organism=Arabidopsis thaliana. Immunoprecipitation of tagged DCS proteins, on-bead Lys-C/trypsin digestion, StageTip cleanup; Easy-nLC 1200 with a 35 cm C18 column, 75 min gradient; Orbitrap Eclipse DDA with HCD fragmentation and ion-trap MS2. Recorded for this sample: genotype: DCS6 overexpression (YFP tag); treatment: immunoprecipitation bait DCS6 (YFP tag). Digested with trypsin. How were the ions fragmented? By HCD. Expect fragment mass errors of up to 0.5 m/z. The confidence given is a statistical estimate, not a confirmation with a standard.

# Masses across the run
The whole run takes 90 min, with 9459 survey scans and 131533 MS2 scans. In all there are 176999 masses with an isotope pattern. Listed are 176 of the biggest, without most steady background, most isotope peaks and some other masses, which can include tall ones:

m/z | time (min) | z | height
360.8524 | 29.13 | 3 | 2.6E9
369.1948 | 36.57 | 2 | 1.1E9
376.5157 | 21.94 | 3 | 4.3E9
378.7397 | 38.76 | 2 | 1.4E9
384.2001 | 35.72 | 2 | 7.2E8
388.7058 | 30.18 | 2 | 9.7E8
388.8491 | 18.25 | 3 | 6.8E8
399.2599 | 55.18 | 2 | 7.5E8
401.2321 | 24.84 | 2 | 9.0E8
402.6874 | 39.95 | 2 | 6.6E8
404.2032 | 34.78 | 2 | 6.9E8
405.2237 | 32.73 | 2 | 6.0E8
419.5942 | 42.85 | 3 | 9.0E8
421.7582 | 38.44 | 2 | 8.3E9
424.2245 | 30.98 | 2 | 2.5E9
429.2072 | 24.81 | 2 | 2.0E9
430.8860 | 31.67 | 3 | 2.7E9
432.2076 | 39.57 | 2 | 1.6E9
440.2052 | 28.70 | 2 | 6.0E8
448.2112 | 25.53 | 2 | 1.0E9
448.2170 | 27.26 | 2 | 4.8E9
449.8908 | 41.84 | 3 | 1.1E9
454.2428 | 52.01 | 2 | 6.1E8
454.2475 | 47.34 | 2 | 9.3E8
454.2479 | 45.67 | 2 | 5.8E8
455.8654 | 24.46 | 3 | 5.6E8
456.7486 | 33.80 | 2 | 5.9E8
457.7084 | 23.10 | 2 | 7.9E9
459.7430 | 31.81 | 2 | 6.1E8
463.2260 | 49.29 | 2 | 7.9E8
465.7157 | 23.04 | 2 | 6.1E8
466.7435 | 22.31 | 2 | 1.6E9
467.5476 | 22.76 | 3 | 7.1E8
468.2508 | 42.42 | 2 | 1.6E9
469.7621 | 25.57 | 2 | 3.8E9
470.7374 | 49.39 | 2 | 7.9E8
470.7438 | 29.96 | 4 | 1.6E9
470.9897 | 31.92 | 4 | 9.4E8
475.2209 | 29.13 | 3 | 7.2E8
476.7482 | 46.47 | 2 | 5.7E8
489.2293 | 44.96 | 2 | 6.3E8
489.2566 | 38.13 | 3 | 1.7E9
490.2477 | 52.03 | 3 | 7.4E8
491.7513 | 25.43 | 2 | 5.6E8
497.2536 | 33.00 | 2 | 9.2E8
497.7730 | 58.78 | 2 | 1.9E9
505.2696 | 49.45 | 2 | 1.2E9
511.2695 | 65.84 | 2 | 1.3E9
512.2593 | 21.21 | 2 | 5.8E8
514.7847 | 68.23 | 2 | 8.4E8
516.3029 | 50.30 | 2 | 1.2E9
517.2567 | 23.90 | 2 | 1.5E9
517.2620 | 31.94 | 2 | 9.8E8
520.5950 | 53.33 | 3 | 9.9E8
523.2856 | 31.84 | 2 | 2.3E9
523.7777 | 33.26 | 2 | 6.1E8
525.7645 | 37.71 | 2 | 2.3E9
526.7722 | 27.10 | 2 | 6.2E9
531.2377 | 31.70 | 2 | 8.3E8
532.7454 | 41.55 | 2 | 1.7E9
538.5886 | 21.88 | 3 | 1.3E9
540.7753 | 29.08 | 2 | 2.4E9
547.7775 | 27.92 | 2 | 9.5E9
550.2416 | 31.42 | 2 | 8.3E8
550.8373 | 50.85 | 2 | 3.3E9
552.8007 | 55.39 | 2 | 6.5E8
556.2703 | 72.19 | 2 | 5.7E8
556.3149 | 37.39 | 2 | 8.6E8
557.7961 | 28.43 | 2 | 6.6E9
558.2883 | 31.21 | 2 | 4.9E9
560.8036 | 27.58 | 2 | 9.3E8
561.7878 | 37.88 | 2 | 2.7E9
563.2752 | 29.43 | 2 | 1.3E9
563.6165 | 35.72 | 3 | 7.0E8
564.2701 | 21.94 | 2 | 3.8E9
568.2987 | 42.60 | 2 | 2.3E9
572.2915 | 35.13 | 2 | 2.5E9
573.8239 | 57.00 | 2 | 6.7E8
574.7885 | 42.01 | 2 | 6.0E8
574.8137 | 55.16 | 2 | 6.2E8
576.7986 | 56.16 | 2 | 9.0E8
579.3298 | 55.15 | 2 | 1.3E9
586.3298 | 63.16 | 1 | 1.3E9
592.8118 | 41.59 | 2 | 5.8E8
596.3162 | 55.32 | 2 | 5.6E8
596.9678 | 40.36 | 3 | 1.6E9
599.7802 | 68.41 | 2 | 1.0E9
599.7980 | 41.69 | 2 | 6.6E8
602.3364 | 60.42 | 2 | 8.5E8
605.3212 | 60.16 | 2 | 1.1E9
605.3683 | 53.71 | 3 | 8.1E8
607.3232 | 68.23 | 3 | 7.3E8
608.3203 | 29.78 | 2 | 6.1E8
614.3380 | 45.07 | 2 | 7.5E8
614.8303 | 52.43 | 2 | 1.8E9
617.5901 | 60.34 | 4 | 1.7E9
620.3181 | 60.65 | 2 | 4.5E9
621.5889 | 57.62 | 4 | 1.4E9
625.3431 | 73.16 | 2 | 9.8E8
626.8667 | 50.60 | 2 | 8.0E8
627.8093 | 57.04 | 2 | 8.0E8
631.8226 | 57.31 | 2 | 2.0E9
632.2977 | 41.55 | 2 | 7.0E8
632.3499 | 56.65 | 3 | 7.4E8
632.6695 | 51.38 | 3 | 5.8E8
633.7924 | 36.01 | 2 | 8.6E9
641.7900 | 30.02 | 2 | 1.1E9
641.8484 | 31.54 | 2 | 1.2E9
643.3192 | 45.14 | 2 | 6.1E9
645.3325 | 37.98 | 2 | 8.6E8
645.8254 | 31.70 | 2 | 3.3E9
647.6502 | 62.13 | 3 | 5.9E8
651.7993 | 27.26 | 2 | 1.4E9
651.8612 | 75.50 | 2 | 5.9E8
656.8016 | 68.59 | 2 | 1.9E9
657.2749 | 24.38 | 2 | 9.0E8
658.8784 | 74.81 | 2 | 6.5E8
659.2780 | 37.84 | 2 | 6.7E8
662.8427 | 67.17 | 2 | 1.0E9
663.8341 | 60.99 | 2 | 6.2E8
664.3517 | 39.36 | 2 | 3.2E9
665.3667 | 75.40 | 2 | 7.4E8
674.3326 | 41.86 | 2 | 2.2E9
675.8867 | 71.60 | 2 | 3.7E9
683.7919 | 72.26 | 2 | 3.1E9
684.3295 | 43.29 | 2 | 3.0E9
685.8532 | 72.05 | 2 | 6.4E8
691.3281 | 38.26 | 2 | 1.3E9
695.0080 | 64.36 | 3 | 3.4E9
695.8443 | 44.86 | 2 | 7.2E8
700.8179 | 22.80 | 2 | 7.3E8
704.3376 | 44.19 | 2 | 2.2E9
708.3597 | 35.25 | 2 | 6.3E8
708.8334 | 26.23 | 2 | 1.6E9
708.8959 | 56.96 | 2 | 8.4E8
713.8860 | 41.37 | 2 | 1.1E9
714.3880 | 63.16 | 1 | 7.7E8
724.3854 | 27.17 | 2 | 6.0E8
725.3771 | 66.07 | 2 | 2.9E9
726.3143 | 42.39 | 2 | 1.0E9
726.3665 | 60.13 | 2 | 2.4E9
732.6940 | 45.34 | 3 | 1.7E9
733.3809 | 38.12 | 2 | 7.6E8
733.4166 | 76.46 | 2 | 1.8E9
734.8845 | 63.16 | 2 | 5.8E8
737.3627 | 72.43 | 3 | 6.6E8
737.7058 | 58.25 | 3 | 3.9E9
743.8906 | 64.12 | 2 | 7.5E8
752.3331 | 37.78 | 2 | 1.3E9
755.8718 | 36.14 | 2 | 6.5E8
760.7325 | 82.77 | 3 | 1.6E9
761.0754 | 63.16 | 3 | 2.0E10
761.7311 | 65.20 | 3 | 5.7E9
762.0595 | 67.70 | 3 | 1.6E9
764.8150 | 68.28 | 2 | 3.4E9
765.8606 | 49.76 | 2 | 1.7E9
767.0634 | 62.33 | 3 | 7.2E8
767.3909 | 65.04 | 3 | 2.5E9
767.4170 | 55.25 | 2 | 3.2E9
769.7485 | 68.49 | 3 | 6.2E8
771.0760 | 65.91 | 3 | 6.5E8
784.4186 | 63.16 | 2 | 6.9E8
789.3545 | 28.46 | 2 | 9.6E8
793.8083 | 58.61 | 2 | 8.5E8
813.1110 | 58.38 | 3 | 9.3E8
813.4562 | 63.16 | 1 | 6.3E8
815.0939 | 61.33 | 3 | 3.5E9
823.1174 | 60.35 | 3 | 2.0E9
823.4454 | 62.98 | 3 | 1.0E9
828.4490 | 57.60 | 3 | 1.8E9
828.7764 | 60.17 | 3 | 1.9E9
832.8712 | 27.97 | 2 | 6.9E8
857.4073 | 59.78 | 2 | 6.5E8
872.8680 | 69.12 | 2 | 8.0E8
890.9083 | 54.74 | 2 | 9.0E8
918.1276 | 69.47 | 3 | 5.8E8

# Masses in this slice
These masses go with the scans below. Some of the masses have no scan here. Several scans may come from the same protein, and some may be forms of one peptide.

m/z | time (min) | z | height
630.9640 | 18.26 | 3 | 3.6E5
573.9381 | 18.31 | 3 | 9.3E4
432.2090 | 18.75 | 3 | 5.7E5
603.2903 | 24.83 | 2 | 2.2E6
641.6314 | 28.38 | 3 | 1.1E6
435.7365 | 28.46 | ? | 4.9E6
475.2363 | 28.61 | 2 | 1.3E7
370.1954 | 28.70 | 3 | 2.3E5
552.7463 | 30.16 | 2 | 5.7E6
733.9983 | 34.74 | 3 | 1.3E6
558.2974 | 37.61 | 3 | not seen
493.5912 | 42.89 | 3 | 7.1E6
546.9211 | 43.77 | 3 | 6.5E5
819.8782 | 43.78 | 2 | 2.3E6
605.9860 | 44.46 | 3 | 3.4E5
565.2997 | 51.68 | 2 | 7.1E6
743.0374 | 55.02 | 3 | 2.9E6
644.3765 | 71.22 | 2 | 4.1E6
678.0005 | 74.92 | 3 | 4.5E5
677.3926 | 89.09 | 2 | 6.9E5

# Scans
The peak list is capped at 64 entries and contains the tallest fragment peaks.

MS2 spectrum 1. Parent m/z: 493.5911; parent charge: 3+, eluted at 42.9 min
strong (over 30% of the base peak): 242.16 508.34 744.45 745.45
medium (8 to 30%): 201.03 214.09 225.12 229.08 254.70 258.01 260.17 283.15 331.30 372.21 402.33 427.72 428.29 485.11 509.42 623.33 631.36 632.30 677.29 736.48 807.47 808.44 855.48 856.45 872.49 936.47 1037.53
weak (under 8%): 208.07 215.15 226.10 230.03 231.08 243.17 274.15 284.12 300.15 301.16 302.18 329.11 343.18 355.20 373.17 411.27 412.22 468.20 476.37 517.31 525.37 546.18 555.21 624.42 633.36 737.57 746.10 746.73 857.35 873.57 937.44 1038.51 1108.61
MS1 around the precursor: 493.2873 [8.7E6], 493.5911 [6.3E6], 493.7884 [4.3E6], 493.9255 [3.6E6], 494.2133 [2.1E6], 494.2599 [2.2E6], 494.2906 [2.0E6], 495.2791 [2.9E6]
Possible identities:
1. IDAAATEALDPHVR (0.99)
Source protein: Serrate RNA effector molecule (SE, Q9ZVD0)
Peak identities: 201.03 (a2) | 229.08 (b2) | 254.70 (y4^2) | 274.15 (y2) | 300.15 (b3) | 343.18 (a4) | 372.21 (b8^2) | 411.27 (y3) | 508.34 (y4) | 509.42 (y4+i) | 525.37 (b6-H2O) | 623.33 (y5) | 624.42 (y5+i) | 736.48 (y6) | 737.57 (y6+i) | 807.47 (y7) | 808.44 (y7+i) | 936.47 (y8) | 937.44 (y8+i) | 1037.53 (y9) | 1038.51 (y9+i) | 1108.61 (y10)

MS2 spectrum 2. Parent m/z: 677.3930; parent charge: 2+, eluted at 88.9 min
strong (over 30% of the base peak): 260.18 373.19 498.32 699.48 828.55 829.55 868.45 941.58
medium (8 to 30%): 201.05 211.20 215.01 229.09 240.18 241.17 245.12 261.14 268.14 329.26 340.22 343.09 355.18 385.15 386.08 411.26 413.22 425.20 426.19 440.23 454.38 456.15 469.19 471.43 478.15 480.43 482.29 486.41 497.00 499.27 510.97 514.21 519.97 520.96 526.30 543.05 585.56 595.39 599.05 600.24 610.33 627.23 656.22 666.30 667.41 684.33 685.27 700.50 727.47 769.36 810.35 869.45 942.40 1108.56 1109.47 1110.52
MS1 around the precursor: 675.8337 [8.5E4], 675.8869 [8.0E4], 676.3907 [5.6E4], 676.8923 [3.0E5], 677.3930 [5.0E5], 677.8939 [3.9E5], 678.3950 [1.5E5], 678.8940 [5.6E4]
Possible identities:
1. (-17.03)-QFGPIENVILIK (0.99)
Source protein: Pentatricopeptide repeat-containing protein At5g04810, chloroplastic (PPR4, Q0WMY5)
Peak identities: 260.18 (y2) | 373.19 (y3) | 385.15 (a4) | 413.22 (b4) | 471.43 (y8^2) | 486.41 (y4) | 498.32 (a5) | 519.97 (y9^2) | 526.30 (b5) | 585.56 (y5) | 699.48 (y6) | 700.50 (y6+i) | 769.36 (b7) | 828.55 (y7) | 829.55 (y7+i) | 868.45 (b8) | 869.45 (b8+i) | 941.58 (y8) | 942.40 (y8+i)

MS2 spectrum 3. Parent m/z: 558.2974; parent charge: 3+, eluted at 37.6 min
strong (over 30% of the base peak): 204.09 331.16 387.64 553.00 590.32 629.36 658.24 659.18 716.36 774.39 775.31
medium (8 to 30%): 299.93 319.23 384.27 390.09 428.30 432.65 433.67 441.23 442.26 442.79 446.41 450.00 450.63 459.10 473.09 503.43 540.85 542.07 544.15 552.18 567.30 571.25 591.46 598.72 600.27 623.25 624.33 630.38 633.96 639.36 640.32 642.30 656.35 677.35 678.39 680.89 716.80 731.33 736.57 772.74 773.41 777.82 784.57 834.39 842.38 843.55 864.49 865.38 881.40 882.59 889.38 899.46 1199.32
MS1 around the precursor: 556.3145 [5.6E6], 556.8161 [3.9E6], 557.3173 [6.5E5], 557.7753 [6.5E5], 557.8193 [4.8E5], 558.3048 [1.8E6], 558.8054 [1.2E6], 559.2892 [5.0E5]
Possible identities:
1. KLADLDKDPSSIADGK (0.99)
Source protein: Probable ubiquitin-like-specific protease 2B (ULP2B, Q8L7S0)
Peak identities: 204.09 (y2) | 319.23 (y3) | 387.64 (y8^2) | 390.09 (y4) | 428.30 (b4) | 441.23 (b8-H2O^2) | 590.32 (y6) | 623.25 (y12^2) | 642.30 (b12^2) | 656.35 (b6) | 677.35 (y7) | 680.89 (y13^2) | 716.36 (y14^2) | 772.74 (y15^2) | 774.39 (y8) | 775.31 (y8+i) | 784.57 (b7) | 881.40 (b8-H2O) | 889.38 (y9) | 899.46 (b8)

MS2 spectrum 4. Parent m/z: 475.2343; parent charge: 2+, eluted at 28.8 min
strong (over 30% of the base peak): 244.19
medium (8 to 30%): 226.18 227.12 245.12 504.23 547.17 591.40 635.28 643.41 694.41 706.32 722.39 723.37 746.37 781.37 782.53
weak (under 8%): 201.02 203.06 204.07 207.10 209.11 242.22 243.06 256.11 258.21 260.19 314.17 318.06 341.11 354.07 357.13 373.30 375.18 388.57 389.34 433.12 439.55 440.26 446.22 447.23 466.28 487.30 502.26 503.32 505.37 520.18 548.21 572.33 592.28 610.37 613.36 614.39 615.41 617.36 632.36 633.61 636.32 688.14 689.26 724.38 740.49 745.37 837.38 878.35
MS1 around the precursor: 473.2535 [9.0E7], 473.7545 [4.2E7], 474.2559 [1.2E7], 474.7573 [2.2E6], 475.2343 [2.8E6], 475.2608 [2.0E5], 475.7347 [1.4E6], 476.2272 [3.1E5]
Possible identities:
1. APSFTSDPK (0.99)
Source protein: Serrate RNA effector molecule (SE, Q9ZVD0)
Peak identities: 226.18 (y2-H2O) | 227.12 (y2-NH3) | 244.19 (y2) | 256.11 (b3) | 375.18 (a4) | 446.22 (y4) | 504.23 (b5) | 547.17 (y5) | 548.21 (y5+i) | 591.40 (b6) | 592.28 (b6+i) | 694.41 (y6) | 706.32 (b7) | 781.37 (y7) | 782.53 (y7+i) | 878.35 (y8)

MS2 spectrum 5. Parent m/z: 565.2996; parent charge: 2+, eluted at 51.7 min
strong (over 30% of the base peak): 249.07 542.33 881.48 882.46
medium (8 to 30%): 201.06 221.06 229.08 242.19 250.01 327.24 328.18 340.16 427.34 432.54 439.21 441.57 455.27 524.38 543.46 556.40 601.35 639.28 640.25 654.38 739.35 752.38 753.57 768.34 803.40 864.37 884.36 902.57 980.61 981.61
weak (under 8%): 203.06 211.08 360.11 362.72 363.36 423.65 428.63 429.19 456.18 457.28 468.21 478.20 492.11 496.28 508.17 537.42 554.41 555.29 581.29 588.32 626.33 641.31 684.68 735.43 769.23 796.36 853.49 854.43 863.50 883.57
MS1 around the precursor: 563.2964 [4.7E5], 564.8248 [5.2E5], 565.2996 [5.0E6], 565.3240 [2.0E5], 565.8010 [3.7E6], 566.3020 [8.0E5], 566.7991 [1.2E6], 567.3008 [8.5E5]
Possible identities:
1. LKGQDPLEVM (0.99)
Source protein: Serrate RNA effector molecule (SE, Q9ZVD0)
Peak identities: 242.19 (b2) | 249.07 (y2) | 360.11 (y3-H2O) | 427.34 (b4) | 524.38 (b5-H2O) | 542.33 (b5) | 543.46 (b5+i) | 556.40 (precursor-H2O^2) | 588.32 (y5) | 639.28 (b6) | 735.43 (b7-NH3) | 752.38 (b7) | 853.49 (a8) | 863.50 (b8-H2O) | 864.37 (b8-NH3) | 881.48 (b8) | 882.46 (b8+i) | 980.61 (b9) | 981.61 (b9+i)

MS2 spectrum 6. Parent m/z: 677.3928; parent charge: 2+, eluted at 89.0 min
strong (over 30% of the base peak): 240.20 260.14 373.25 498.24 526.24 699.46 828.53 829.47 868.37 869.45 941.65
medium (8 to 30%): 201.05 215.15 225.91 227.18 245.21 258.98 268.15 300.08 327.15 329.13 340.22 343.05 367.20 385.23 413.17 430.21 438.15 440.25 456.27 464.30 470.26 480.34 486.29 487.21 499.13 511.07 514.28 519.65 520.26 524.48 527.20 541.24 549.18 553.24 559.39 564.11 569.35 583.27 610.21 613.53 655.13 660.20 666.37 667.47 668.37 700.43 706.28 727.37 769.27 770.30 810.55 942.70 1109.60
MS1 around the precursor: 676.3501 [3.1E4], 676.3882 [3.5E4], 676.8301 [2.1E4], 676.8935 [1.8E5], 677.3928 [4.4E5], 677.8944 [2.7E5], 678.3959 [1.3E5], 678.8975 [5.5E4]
The same precursor as scan 2 and at about the same time. Recurring here: scan 2's b7, b8, y2, y3, y4, y6, y7 and y8.
Possible identities:
1. (-17.03)-QFGPIENVILIK (0.99)
Source protein: Pentatricopeptide repeat-containing protein At5g04810, chloroplastic (PPR4, Q0WMY5)
Peak identities: 258.98 (b2) | 260.14 (y2) | 373.25 (y3) | 385.23 (a4) | 413.17 (b4) | 486.29 (y4) | 487.21 (y4+i) | 498.24 (a5) | 526.24 (b5) | 527.20 (b5+i) | 668.37 (precursor-H2O^2) | 699.46 (y6) | 700.43 (y6+i) | 769.27 (b7) | 770.30 (b7+i) | 828.53 (y7) | 829.47 (y7+i) | 868.37 (b8) | 941.65 (y8) | 942.70 (y8+i)

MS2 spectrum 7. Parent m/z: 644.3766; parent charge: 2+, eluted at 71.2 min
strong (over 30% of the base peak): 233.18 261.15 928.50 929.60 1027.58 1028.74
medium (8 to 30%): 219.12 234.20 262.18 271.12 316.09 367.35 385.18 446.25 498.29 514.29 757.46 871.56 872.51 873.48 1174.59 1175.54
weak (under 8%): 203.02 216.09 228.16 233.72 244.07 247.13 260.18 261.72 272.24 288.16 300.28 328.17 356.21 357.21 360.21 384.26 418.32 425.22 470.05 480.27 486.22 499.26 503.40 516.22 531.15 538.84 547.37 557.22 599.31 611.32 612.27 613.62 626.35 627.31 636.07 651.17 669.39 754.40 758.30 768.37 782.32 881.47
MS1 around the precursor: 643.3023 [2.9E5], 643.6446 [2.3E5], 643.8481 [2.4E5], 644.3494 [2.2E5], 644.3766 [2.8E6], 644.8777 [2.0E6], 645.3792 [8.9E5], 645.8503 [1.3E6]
Possible identities:
1. IFVGNLPTWIK (0.99)
Source protein: Pentatricopeptide repeat-containing protein At5g04810, chloroplastic (PPR4, Q0WMY5)
Peak identities: 233.18 (a2) | 260.18 (y2) | 261.15 (b2) | 360.21 (b3) | 446.25 (y3) | 514.29 (b5-NH3 or y9^2) | 531.15 (b5) | 547.37 (y4) | 757.46 (y6) | 758.30 (y6+i) | 871.56 (y7) | 928.50 (y8) | 929.60 (y8+i) | 1027.58 (y9) | 1028.74 (y9+i) | 1174.59 (y10) | 1175.54 (y10+i)

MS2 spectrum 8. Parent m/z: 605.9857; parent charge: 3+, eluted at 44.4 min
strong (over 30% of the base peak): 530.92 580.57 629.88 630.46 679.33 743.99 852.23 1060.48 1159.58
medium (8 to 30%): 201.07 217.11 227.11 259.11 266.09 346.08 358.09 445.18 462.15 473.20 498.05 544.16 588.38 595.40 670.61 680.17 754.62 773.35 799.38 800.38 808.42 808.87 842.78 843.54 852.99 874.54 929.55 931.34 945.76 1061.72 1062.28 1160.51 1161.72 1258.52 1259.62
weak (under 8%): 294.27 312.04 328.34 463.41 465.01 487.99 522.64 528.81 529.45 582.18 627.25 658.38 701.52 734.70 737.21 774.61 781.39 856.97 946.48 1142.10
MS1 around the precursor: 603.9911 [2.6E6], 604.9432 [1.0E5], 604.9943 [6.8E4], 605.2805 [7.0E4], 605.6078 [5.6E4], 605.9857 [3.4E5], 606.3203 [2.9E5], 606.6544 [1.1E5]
Possible identities:
1. ISEEVVVDATDKGNIAR (0.99)
Source protein: Histone-lysine N-methyltransferase ATX4 (ATX4, Q9SUE7)
Peak identities: 201.07 (b2) | 312.04 (b3-H2O) | 473.20 (y4) | 530.92 (y10^2) | 580.57 (y11^2) | 629.88 (y12^2) | 658.38 (y6) | 679.33 (y13^2) | 743.99 (y14^2) | 773.35 (y7) | 799.38 (y15-H2O^2) | 808.42 (y15^2) | 852.23 (y16^2) | 874.54 (y8) | 1060.48 (y10) | 1159.58 (y11) | 1160.51 (y11+i)

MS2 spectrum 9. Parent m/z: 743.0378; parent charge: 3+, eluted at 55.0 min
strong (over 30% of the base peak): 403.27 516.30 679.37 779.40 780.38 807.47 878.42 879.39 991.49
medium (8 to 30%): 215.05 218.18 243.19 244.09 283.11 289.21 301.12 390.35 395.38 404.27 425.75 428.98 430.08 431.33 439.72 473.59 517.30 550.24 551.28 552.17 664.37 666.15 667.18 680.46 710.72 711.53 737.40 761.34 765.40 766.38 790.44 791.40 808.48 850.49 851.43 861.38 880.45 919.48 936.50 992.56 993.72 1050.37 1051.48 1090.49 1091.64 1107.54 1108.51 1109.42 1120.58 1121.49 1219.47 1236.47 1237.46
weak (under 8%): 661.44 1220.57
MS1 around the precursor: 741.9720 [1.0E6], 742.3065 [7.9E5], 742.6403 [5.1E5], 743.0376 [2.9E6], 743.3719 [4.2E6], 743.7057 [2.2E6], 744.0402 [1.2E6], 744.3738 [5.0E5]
Possible identities:
1. DWM(+15.99)MNLAELHANATAAKVPK (0.15)
2. DWM(+15.99)MNIAELHANATAAKVPK (0.15)
3. DWMM(+15.99)NLAELHANATAAKVPK (0.10)
4. anything else (0.60)
Source protein: Histone-lysine N-methyltransferase ATX4 (ATX4, Q9SUE7), if the peptide is right
Peak identities, taking the likeliest candidate: 550.24 (y16^3) | 737.40 (precursor-H2O^3) | 779.40 (a6) | 790.44 (b6-NH3) | 807.47 (b6) | 808.48 (b6+i) | 861.38 (b7-NH3) | 878.42 (b7) | 1107.54 (y11) | 1108.51 (y11+i) | 1120.58 (b9)

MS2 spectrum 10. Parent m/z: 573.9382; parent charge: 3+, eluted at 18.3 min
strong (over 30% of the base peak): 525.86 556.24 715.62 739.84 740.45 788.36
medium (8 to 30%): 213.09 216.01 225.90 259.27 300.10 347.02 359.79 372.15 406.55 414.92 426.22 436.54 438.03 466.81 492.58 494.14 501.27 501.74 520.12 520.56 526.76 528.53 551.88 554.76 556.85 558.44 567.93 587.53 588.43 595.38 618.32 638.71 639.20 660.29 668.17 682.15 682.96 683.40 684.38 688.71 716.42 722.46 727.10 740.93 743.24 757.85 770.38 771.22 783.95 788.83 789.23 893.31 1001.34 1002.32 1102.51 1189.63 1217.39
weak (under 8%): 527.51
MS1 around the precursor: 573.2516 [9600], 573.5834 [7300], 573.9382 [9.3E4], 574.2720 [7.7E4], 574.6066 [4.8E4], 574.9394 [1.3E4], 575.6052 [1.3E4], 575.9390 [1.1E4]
Possible identities:
1. GSPDSSSTETSKPSPQK (0.99)
Source protein: Zinc finger protein BRUTUS (BTS, Q8LPQ5)
Peak identities: 372.15 (y3) | 501.74 (y9^2) | 525.86 (y15^3) | 551.88 (y10^2) | 556.24 (y5) | 567.93 (precursor-H2O^3) | 595.38 (y11^2) | 618.32 (b7) | 638.71 (y12^2) | 682.15 (y13^2) | 739.84 (y14^2) | 771.22 (y7) | 788.36 (y15^2) | 1001.34 (y9) | 1002.32 (y9+i) | 1102.51 (y10) | 1189.63 (y11)

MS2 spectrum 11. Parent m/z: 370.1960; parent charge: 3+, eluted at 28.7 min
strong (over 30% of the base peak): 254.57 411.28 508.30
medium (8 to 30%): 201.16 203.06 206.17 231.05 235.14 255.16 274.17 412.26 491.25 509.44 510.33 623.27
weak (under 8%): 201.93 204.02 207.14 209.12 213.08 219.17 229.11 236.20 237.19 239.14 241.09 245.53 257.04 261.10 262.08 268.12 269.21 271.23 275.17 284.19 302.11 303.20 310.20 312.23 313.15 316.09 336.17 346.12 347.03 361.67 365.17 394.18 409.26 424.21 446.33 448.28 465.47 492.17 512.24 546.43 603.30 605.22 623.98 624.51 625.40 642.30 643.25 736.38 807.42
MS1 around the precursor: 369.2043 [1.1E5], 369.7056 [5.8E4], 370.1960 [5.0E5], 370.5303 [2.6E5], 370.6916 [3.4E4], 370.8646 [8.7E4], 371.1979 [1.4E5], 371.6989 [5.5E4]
Against scan 1, the neutral mass is about 370.19 Da lighter. Recurring here: scan 1's y2, y3, y4, y4^2, y5, y6 and y7.
Possible identities:
1. ATEALDPHVR (0.99)
Source protein: Serrate RNA effector molecule (SE, Q9ZVD0)
Peak identities: 206.17 (y3^2) | 254.57 (y4^2) | 274.17 (y2) | 302.11 (b3) | 411.28 (y3) | 412.26 (y3+i) | 491.25 (y4-NH3) | 508.30 (y4) | 509.44 (y4+i) | 623.27 (y5) | 736.38 (y6) | 807.42 (y7)

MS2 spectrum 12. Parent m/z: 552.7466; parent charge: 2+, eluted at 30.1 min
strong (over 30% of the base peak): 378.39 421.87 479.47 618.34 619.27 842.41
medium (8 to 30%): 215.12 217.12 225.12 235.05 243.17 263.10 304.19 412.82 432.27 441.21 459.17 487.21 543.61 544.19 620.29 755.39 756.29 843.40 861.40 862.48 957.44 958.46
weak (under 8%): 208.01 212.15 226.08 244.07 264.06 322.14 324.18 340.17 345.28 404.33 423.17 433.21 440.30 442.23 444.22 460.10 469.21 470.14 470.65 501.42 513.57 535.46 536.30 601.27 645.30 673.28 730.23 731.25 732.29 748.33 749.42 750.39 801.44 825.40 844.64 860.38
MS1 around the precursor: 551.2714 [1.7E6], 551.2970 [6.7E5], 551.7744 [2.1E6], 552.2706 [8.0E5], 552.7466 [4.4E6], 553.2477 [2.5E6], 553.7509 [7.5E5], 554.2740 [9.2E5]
Possible identities:
1. FDSHWQER (0.99)
Source protein: Serrate RNA effector molecule (SE, Q9ZVD0)
Peak identities: 235.05 (a2) | 263.10 (b2) | 304.19 (y2) | 322.14 (a3) | 378.39 (y5^2) | 412.82 (y6-H2O^2) | 421.87 (y6^2) | 432.27 (y3) | 433.21 (y3+i) | 469.21 (b4-H2O) | 479.47 (y7^2) | 487.21 (b4) | 543.61 (precursor-H2O^2) | 601.27 (y4-NH3) | 618.34 (y4) | 619.27 (y4+i) | 645.30 (a5) | 673.28 (b5) | 755.39 (y5) | 756.29 (y5+i) | 801.44 (b6) | 825.40 (y6-NH3) | 842.41 (y6) | 843.40 (y6+i) | 957.44 (y7) | 958.46 (y7+i)

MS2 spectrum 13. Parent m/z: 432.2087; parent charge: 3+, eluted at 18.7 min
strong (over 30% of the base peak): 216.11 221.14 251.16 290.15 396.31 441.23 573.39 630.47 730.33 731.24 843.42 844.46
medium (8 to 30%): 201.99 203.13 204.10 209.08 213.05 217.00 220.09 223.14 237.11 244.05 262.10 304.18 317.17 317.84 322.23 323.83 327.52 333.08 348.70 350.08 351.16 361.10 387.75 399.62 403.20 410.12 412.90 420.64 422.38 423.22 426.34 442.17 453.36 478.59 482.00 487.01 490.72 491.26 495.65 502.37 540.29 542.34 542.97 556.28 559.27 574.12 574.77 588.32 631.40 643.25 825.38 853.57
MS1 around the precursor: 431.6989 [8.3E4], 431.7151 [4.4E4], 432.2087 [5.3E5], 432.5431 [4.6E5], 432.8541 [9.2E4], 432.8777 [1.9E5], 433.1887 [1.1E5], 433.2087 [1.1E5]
Possible identities:
1. TNVHLSSDHER (0.99)
Source protein: Oligopeptide transporter 3 (OPT3, O23482)
Peak identities: 216.11 (b2) | 221.14 (y3^2) | 304.18 (y2) | 322.23 (y5^2) | 422.38 (y7^2) | 441.23 (y3) | 490.72 (y8^2) | 540.29 (y9^2) | 556.28 (y4) | 643.25 (y5) | 730.33 (y6) | 731.24 (y6+i) | 843.42 (y7) | 844.46 (y7+i)

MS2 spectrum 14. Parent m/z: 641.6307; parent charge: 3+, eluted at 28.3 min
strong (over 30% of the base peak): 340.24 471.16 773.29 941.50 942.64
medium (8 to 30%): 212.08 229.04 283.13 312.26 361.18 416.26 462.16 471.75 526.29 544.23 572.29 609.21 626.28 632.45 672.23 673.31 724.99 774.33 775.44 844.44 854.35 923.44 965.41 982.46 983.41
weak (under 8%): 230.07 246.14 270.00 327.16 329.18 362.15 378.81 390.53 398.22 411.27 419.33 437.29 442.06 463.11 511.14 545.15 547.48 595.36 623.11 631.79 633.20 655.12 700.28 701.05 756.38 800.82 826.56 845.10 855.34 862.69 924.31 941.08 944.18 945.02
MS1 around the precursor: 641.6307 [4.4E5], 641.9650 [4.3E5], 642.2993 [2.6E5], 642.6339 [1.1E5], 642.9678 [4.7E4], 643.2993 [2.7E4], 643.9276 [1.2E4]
Possible identities:
1. MNDPNAPGGQPATQQSGPR (0.99)
Source protein: Serrate RNA effector molecule (SE, Q9ZVD0)
Peak identities: 229.04 (b2-NH3) | 246.14 (b2) | 312.26 (y3-NH3) | 329.18 (y3) | 361.18 (b3) | 362.15 (b3+i) | 398.22 (y4-H2O) | 416.26 (y4) | 471.16 (y9^2) | 526.29 (y5-H2O or y10-H2O^2) | 544.23 (y5 or a5) | 572.29 (b5) | 626.28 (b13^2 or b6-NH3) | 672.23 (y6) | 673.31 (y6+i) | 756.38 (y7-NH3) | 773.29 (y7) | 774.33 (y7+i) | 844.44 (y8) | 854.35 (b9) | 855.34 (b9+i) | 923.44 (y9-H2O) | 941.50 (y9) | 942.64 (y9+i) | 965.41 (b10-NH3) | 982.46 (b10) | 983.41 (b10+i)

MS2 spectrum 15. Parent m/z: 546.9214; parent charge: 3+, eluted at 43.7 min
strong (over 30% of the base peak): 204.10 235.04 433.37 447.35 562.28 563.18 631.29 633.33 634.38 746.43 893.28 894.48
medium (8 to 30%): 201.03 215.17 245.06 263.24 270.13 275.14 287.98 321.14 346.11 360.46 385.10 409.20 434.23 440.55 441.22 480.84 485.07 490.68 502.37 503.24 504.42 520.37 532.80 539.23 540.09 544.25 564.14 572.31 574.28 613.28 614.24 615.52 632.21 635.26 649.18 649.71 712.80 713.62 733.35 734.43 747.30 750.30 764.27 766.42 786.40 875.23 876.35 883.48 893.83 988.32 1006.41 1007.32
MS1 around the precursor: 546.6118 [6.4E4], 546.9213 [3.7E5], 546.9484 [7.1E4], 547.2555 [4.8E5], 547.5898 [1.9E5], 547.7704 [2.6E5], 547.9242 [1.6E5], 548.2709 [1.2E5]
Possible identities:
1. DFKEEDELAESAAGK (0.99)
Source protein: Probable ubiquitin-like-specific protease 2B (ULP2B, Q8L7S0)
Peak identities: 204.10 (y2) | 235.04 (a2) | 245.06 (b2-H2O) | 275.14 (y3) | 346.11 (y4) | 433.37 (y5) | 434.23 (y5+i) | 447.35 (b7^2) | 539.23 (b9^2) | 544.25 (y6-H2O) | 562.28 (y6) | 631.29 (b5-H2O) | 633.33 (y7) | 649.18 (b5) | 746.43 (y8) | 764.27 (b6) | 893.28 (b7) | 1006.41 (b8) | 1007.32 (b8+i)

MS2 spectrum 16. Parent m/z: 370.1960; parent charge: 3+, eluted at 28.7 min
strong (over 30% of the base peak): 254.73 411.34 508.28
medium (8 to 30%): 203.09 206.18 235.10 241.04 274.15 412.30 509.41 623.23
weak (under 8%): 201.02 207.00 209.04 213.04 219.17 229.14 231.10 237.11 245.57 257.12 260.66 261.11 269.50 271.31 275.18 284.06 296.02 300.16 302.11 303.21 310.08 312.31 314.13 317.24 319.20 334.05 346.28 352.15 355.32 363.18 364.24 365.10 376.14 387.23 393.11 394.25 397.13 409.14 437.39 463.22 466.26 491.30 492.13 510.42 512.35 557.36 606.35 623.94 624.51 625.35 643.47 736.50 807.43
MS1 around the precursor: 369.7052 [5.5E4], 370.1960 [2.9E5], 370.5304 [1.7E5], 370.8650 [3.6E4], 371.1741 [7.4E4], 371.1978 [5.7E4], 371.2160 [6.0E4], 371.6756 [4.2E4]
Same precursor as scan 11 and at about the same time. Recurring here: that scan's b3, y2, y3, y3^2, y4, y4^2, y5 and y7.
Possible identities:
1. ATEALDPHVR (0.99)
Source protein: Serrate RNA effector molecule (SE, Q9ZVD0)
Peak identities: 206.18 (y3^2) | 235.10 (b5-H2O^2 or b5-NH3^2) | 254.73 (y4^2) | 274.15 (y2) | 284.06 (b3-H2O) | 302.11 (b3) | 411.34 (y3) | 412.30 (y3+i) | 508.28 (y4) | 509.41 (y4+i) | 623.23 (y5) | 807.43 (y7)

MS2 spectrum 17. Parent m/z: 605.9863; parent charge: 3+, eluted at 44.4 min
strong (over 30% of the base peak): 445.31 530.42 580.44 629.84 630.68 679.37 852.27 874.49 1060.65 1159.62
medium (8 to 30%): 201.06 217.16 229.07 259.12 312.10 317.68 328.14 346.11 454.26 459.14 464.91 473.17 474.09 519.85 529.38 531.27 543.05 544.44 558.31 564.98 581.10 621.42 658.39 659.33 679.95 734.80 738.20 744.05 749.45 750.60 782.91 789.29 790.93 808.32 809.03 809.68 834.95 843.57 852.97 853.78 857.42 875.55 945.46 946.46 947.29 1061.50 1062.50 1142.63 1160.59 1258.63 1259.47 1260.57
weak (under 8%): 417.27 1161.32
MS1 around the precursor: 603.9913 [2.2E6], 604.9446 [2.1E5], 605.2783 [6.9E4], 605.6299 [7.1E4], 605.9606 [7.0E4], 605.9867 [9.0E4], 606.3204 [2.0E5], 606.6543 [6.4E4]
Same precursor as scan 8 and at about the same time. The peaks in common include scan 8's y10, y11, y11^2, y12^2, y13^2, y14^2, y15^2 and y16^2.
Possible identities:
1. ISEEVVVDATDKGNIAR (0.99)
Source protein: Histone-lysine N-methyltransferase ATX4 (ATX4, Q9SUE7)
Peak identities: 201.06 (b2) | 229.07 (y2-NH3) | 312.10 (b3-H2O) | 459.14 (b4) | 473.17 (y4 or y9^2) | 530.42 (y5) | 558.31 (b5) | 580.44 (y11^2) | 629.84 (y12^2) | 658.39 (y6) | 679.37 (y13^2) | 744.05 (y14^2) | 808.32 (y15^2) | 852.27 (y16^2) | 874.49 (y8) | 875.55 (y8+i) | 945.46 (y9) | 946.46 (y9+i) | 1060.65 (y10) | 1061.50 (y10+i) | 1159.62 (y11) | 1160.59 (y11+i) | 1258.63 (y12) | 1259.47 (y12+i)

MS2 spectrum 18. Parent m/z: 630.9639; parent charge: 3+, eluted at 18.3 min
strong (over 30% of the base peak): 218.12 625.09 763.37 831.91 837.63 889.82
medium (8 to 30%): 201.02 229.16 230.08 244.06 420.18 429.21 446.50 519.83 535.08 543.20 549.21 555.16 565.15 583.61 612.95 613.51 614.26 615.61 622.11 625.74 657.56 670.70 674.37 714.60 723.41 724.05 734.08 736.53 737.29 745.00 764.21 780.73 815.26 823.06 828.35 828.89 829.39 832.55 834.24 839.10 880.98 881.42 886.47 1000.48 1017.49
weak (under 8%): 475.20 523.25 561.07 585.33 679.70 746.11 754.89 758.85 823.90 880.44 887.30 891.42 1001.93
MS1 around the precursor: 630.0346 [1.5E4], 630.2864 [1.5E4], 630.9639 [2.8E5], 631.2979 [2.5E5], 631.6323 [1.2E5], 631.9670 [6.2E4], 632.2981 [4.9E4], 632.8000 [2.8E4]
Possible identities:
1. LDASRPASSDKNNDSDAK (0.99)
Source protein: Ubiquitin carboxyl-terminal hydrolase 24 (UBP24, Q9FPS3)
Peak identities: 218.12 (y2) | 229.16 (b2) | 420.18 (y4) | 565.15 (b11^2) | 612.95 (b12-H2O^2) | 622.11 (b12^2) | 625.09 (precursor-H2O^3) | 736.53 (b14^2) | 763.37 (y7) | 828.35 (b16-H2O^2) | 831.91 (y16^2) | 837.63 (b16^2) | 880.44 (y17-H2O^2) | 889.82 (y17^2) | 891.42 (y8) | 1000.48 (b10)

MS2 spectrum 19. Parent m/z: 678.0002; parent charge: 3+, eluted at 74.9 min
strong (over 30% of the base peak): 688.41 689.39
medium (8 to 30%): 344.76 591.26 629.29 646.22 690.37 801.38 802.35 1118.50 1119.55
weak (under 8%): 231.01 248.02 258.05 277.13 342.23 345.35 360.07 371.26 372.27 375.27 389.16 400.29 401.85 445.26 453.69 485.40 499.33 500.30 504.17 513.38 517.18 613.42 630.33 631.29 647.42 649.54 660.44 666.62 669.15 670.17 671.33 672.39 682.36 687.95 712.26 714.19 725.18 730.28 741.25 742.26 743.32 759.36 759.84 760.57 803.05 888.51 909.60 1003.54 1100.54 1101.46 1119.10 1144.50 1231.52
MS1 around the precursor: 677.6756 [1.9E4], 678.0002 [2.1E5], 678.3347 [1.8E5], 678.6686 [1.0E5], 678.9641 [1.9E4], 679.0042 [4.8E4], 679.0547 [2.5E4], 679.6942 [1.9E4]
Possible identities:
1. QFIQELEDDILPSEAER (0.99)
Source protein: Serrate RNA effector molecule (SE, Q9ZVD0)
Peak identities: 248.02 (a2) | 258.05 (b2-H2O) | 344.76 (y6^2) | 375.27 (y3) | 389.16 (b3) | 499.33 (b4-H2O) | 504.17 (y4) | 517.18 (b4) | 591.26 (y5) | 629.29 (b5-NH3) | 630.33 (b5-NH3+i) | 646.22 (b5) | 688.41 (y6) | 689.39 (y6+i) | 759.36 (b6) | 801.38 (y7) | 802.35 (y7+i) | 888.51 (b7) | 1003.54 (b8) | 1118.50 (b9) | 1144.50 (y10) | 1231.52 (b10)

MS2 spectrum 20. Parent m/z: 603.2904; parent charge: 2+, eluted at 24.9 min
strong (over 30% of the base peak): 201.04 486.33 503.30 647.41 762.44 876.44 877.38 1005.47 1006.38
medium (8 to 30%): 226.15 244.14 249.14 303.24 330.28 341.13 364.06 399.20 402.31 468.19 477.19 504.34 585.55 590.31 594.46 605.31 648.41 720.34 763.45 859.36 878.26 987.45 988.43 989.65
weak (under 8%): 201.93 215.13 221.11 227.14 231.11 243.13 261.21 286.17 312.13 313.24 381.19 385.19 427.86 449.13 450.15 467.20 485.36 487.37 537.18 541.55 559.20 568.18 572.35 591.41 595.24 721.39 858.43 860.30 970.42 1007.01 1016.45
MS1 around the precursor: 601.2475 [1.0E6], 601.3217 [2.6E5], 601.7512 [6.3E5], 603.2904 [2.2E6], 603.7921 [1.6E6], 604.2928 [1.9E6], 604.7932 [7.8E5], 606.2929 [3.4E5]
Possible identities:
1. SLENDGSTVQR (0.99)
Source protein: Asparagine--tRNA ligase, cytoplasmic 1 (SYNC1, Q9SW96)
Peak identities: 201.04 (b2) | 286.17 (y2-NH3) | 303.24 (y2) | 312.13 (b3-H2O) | 330.28 (b3) | 385.19 (y3-NH3) | 402.31 (y3) | 485.36 (y4-H2O) | 486.33 (y4-NH3) | 487.37 (y4-NH3+i) | 503.30 (y4) | 504.34 (y4+i) | 559.20 (b5) | 572.35 (y5-H2O) | 590.31 (y5) | 591.41 (y5+i) | 594.46 (precursor-H2O^2) | 647.41 (y6) | 648.41 (y6+i) | 762.44 (y7) | 763.45 (y7+i) | 858.43 (y8-H2O) | 859.36 (y8-NH3) | 860.30 (y8-NH3+i) | 876.44 (y8) | 877.38 (y8+i) | 987.45 (y9-H2O) | 988.43 (y9-NH3) | 1005.47 (y9) | 1006.38 (y9+i)

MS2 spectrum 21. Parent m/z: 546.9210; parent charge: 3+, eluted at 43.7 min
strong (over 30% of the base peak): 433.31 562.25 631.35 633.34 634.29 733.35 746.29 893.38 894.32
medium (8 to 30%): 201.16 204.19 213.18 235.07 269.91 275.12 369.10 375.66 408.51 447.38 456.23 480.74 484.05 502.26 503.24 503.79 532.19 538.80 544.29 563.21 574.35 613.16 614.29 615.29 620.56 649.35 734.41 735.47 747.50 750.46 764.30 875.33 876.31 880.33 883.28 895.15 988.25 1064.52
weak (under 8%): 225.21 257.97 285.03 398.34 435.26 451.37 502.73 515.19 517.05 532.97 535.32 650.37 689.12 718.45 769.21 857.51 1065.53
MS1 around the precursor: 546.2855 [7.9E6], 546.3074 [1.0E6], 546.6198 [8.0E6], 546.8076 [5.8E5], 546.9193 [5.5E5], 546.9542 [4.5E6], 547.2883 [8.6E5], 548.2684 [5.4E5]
Same precursor as scan 15 and at about the same time. Shared peaks include scan 15's b6, b7, b7^2, y2, y3, y5, y6 and y7.
Possible identities:
1. DFKEEDELAESAAGK (0.99)
Source protein: Probable ubiquitin-like-specific protease 2B (ULP2B, Q8L7S0)
Peak identities: 204.19 (y2) | 235.07 (a2) | 275.12 (y3) | 433.31 (y5) | 447.38 (b7^2) | 502.26 (b4-H2O) | 503.24 (b4-NH3) | 503.79 (b8^2) | 544.29 (y6-H2O) | 562.25 (y6) | 563.21 (y6+i) | 631.35 (b5-H2O) | 633.34 (y7) | 634.29 (y7+i) | 649.35 (b5) | 689.12 (y13^2) | 718.45 (b13^2) | 746.29 (b6-H2O or y8) | 764.30 (b6) | 857.51 (y9-H2O) | 875.33 (b7-H2O or y9) | 893.38 (b7)

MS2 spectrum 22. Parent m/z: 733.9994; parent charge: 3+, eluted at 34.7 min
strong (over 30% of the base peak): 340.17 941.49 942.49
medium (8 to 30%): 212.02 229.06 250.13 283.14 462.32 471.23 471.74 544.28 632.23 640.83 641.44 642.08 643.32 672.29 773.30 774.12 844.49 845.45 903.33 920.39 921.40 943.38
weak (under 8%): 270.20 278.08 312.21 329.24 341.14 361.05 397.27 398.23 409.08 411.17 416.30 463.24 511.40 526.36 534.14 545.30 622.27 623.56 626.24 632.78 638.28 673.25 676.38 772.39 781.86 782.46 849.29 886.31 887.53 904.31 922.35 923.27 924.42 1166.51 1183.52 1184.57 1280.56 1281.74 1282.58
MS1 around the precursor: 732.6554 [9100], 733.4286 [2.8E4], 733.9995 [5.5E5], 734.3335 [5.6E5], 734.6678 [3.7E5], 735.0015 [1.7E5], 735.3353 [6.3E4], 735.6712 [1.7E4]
Compared with scan 14, this peptide measures about 277.11 Da heavier. Shared peaks include that scan's y3, y4, y6, y8, y9 and y9^2. Moved by the same mass: scan 14's b3 to 638.28 (b5 here), b5 to 849.29 (b7 here).
Possible identities:
1. NYMNDPNAPGGQPATQQSGPR (0.99)
Source protein: Serrate RNA effector molecule (SE, Q9ZVD0)
Peak identities: 250.13 (a2) | 278.08 (b2) | 312.21 (y3-NH3) | 329.24 (y3) | 398.23 (y4-H2O) | 409.08 (b3) | 416.30 (y4) | 471.23 (y9^2) | 544.28 (y5) | 545.30 (y5+i) | 638.28 (b5) | 640.83 (y13^2) | 672.29 (y6) | 673.25 (y6+i) | 676.38 (y14^2) | 781.86 (y16^2) | 844.49 (y8) | 849.29 (b7) | 903.33 (b8-NH3) | 904.31 (b8-NH3+i) | 920.39 (b8) | 921.40 (b8+i) | 941.49 (y9) | 942.49 (y9+i) | 1183.52 (y12) | 1280.56 (y13)

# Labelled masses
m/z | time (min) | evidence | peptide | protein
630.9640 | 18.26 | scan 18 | LDASRPASSDKNNDSDAK | UBP24
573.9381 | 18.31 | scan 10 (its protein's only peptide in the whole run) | GSPDSSSTETSKPSPQK | BTS (rests on one peptide)
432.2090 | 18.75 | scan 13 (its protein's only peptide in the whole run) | TNVHLSSDHER | OPT3 (rests on one peptide)
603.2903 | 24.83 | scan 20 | SLENDGSTVQR | SYNC1
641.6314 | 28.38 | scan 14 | MNDPNAPGGQPATQQSGPR | SE
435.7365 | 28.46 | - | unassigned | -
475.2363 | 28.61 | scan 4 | APSFTSDPK | SE
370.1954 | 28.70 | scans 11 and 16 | ATEALDPHVR | SE
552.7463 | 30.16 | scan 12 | FDSHWQER | SE
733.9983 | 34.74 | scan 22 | NYMNDPNAPGGQPATQQSGPR | SE
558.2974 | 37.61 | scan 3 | KLADLDKDPSSIADGK | ULP2B
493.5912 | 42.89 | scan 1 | IDAAATEALDPHVR | SE
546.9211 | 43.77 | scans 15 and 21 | DFKEEDELAESAAGK | ULP2B
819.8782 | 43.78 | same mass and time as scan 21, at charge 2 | DFKEEDELAESAAGK | ULP2B
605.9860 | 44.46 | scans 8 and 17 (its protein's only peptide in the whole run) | ISEEVVVDATDKGNIAR | ATX4 (rests on one peptide)
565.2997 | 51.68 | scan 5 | LKGQDPLEVM | SE
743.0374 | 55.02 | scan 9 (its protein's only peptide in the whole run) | DWM(+15.99)MNLAELHANATAAKVPK (only a guess) | ATX4, if the peptide is right (rests on one peptide)
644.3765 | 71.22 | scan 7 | IFVGNLPTWIK | PPR4
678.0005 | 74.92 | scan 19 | QFIQELEDDILPSEAER | SE
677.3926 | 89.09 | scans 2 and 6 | (-17.03)-QFGPIENVILIK | PPR4

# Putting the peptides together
- Scans 1, 4, 5, 11, 12, 14, 16, 19 and 22: 8 peptides of Serrate RNA effector molecule (SE, Q9ZVD0). These scans cover residues 200-216, 329-337, 451-468, 474-487 and 542-562 of its 720 residues.
- Scans 2, 6 and 7: 2 peptides of Pentatricopeptide repeat-containing protein At5g04810, chloroplastic (PPR4, Q0WMY5). These scans cover residues 167-177 and 187-198 of its 952 residues.
- Scans 3, 15 and 21: 2 peptides of Probable ubiquitin-like-specific protease 2B (ULP2B, Q8L7S0). These scans cover residues 9-23 and 444-459 of its 931 residues.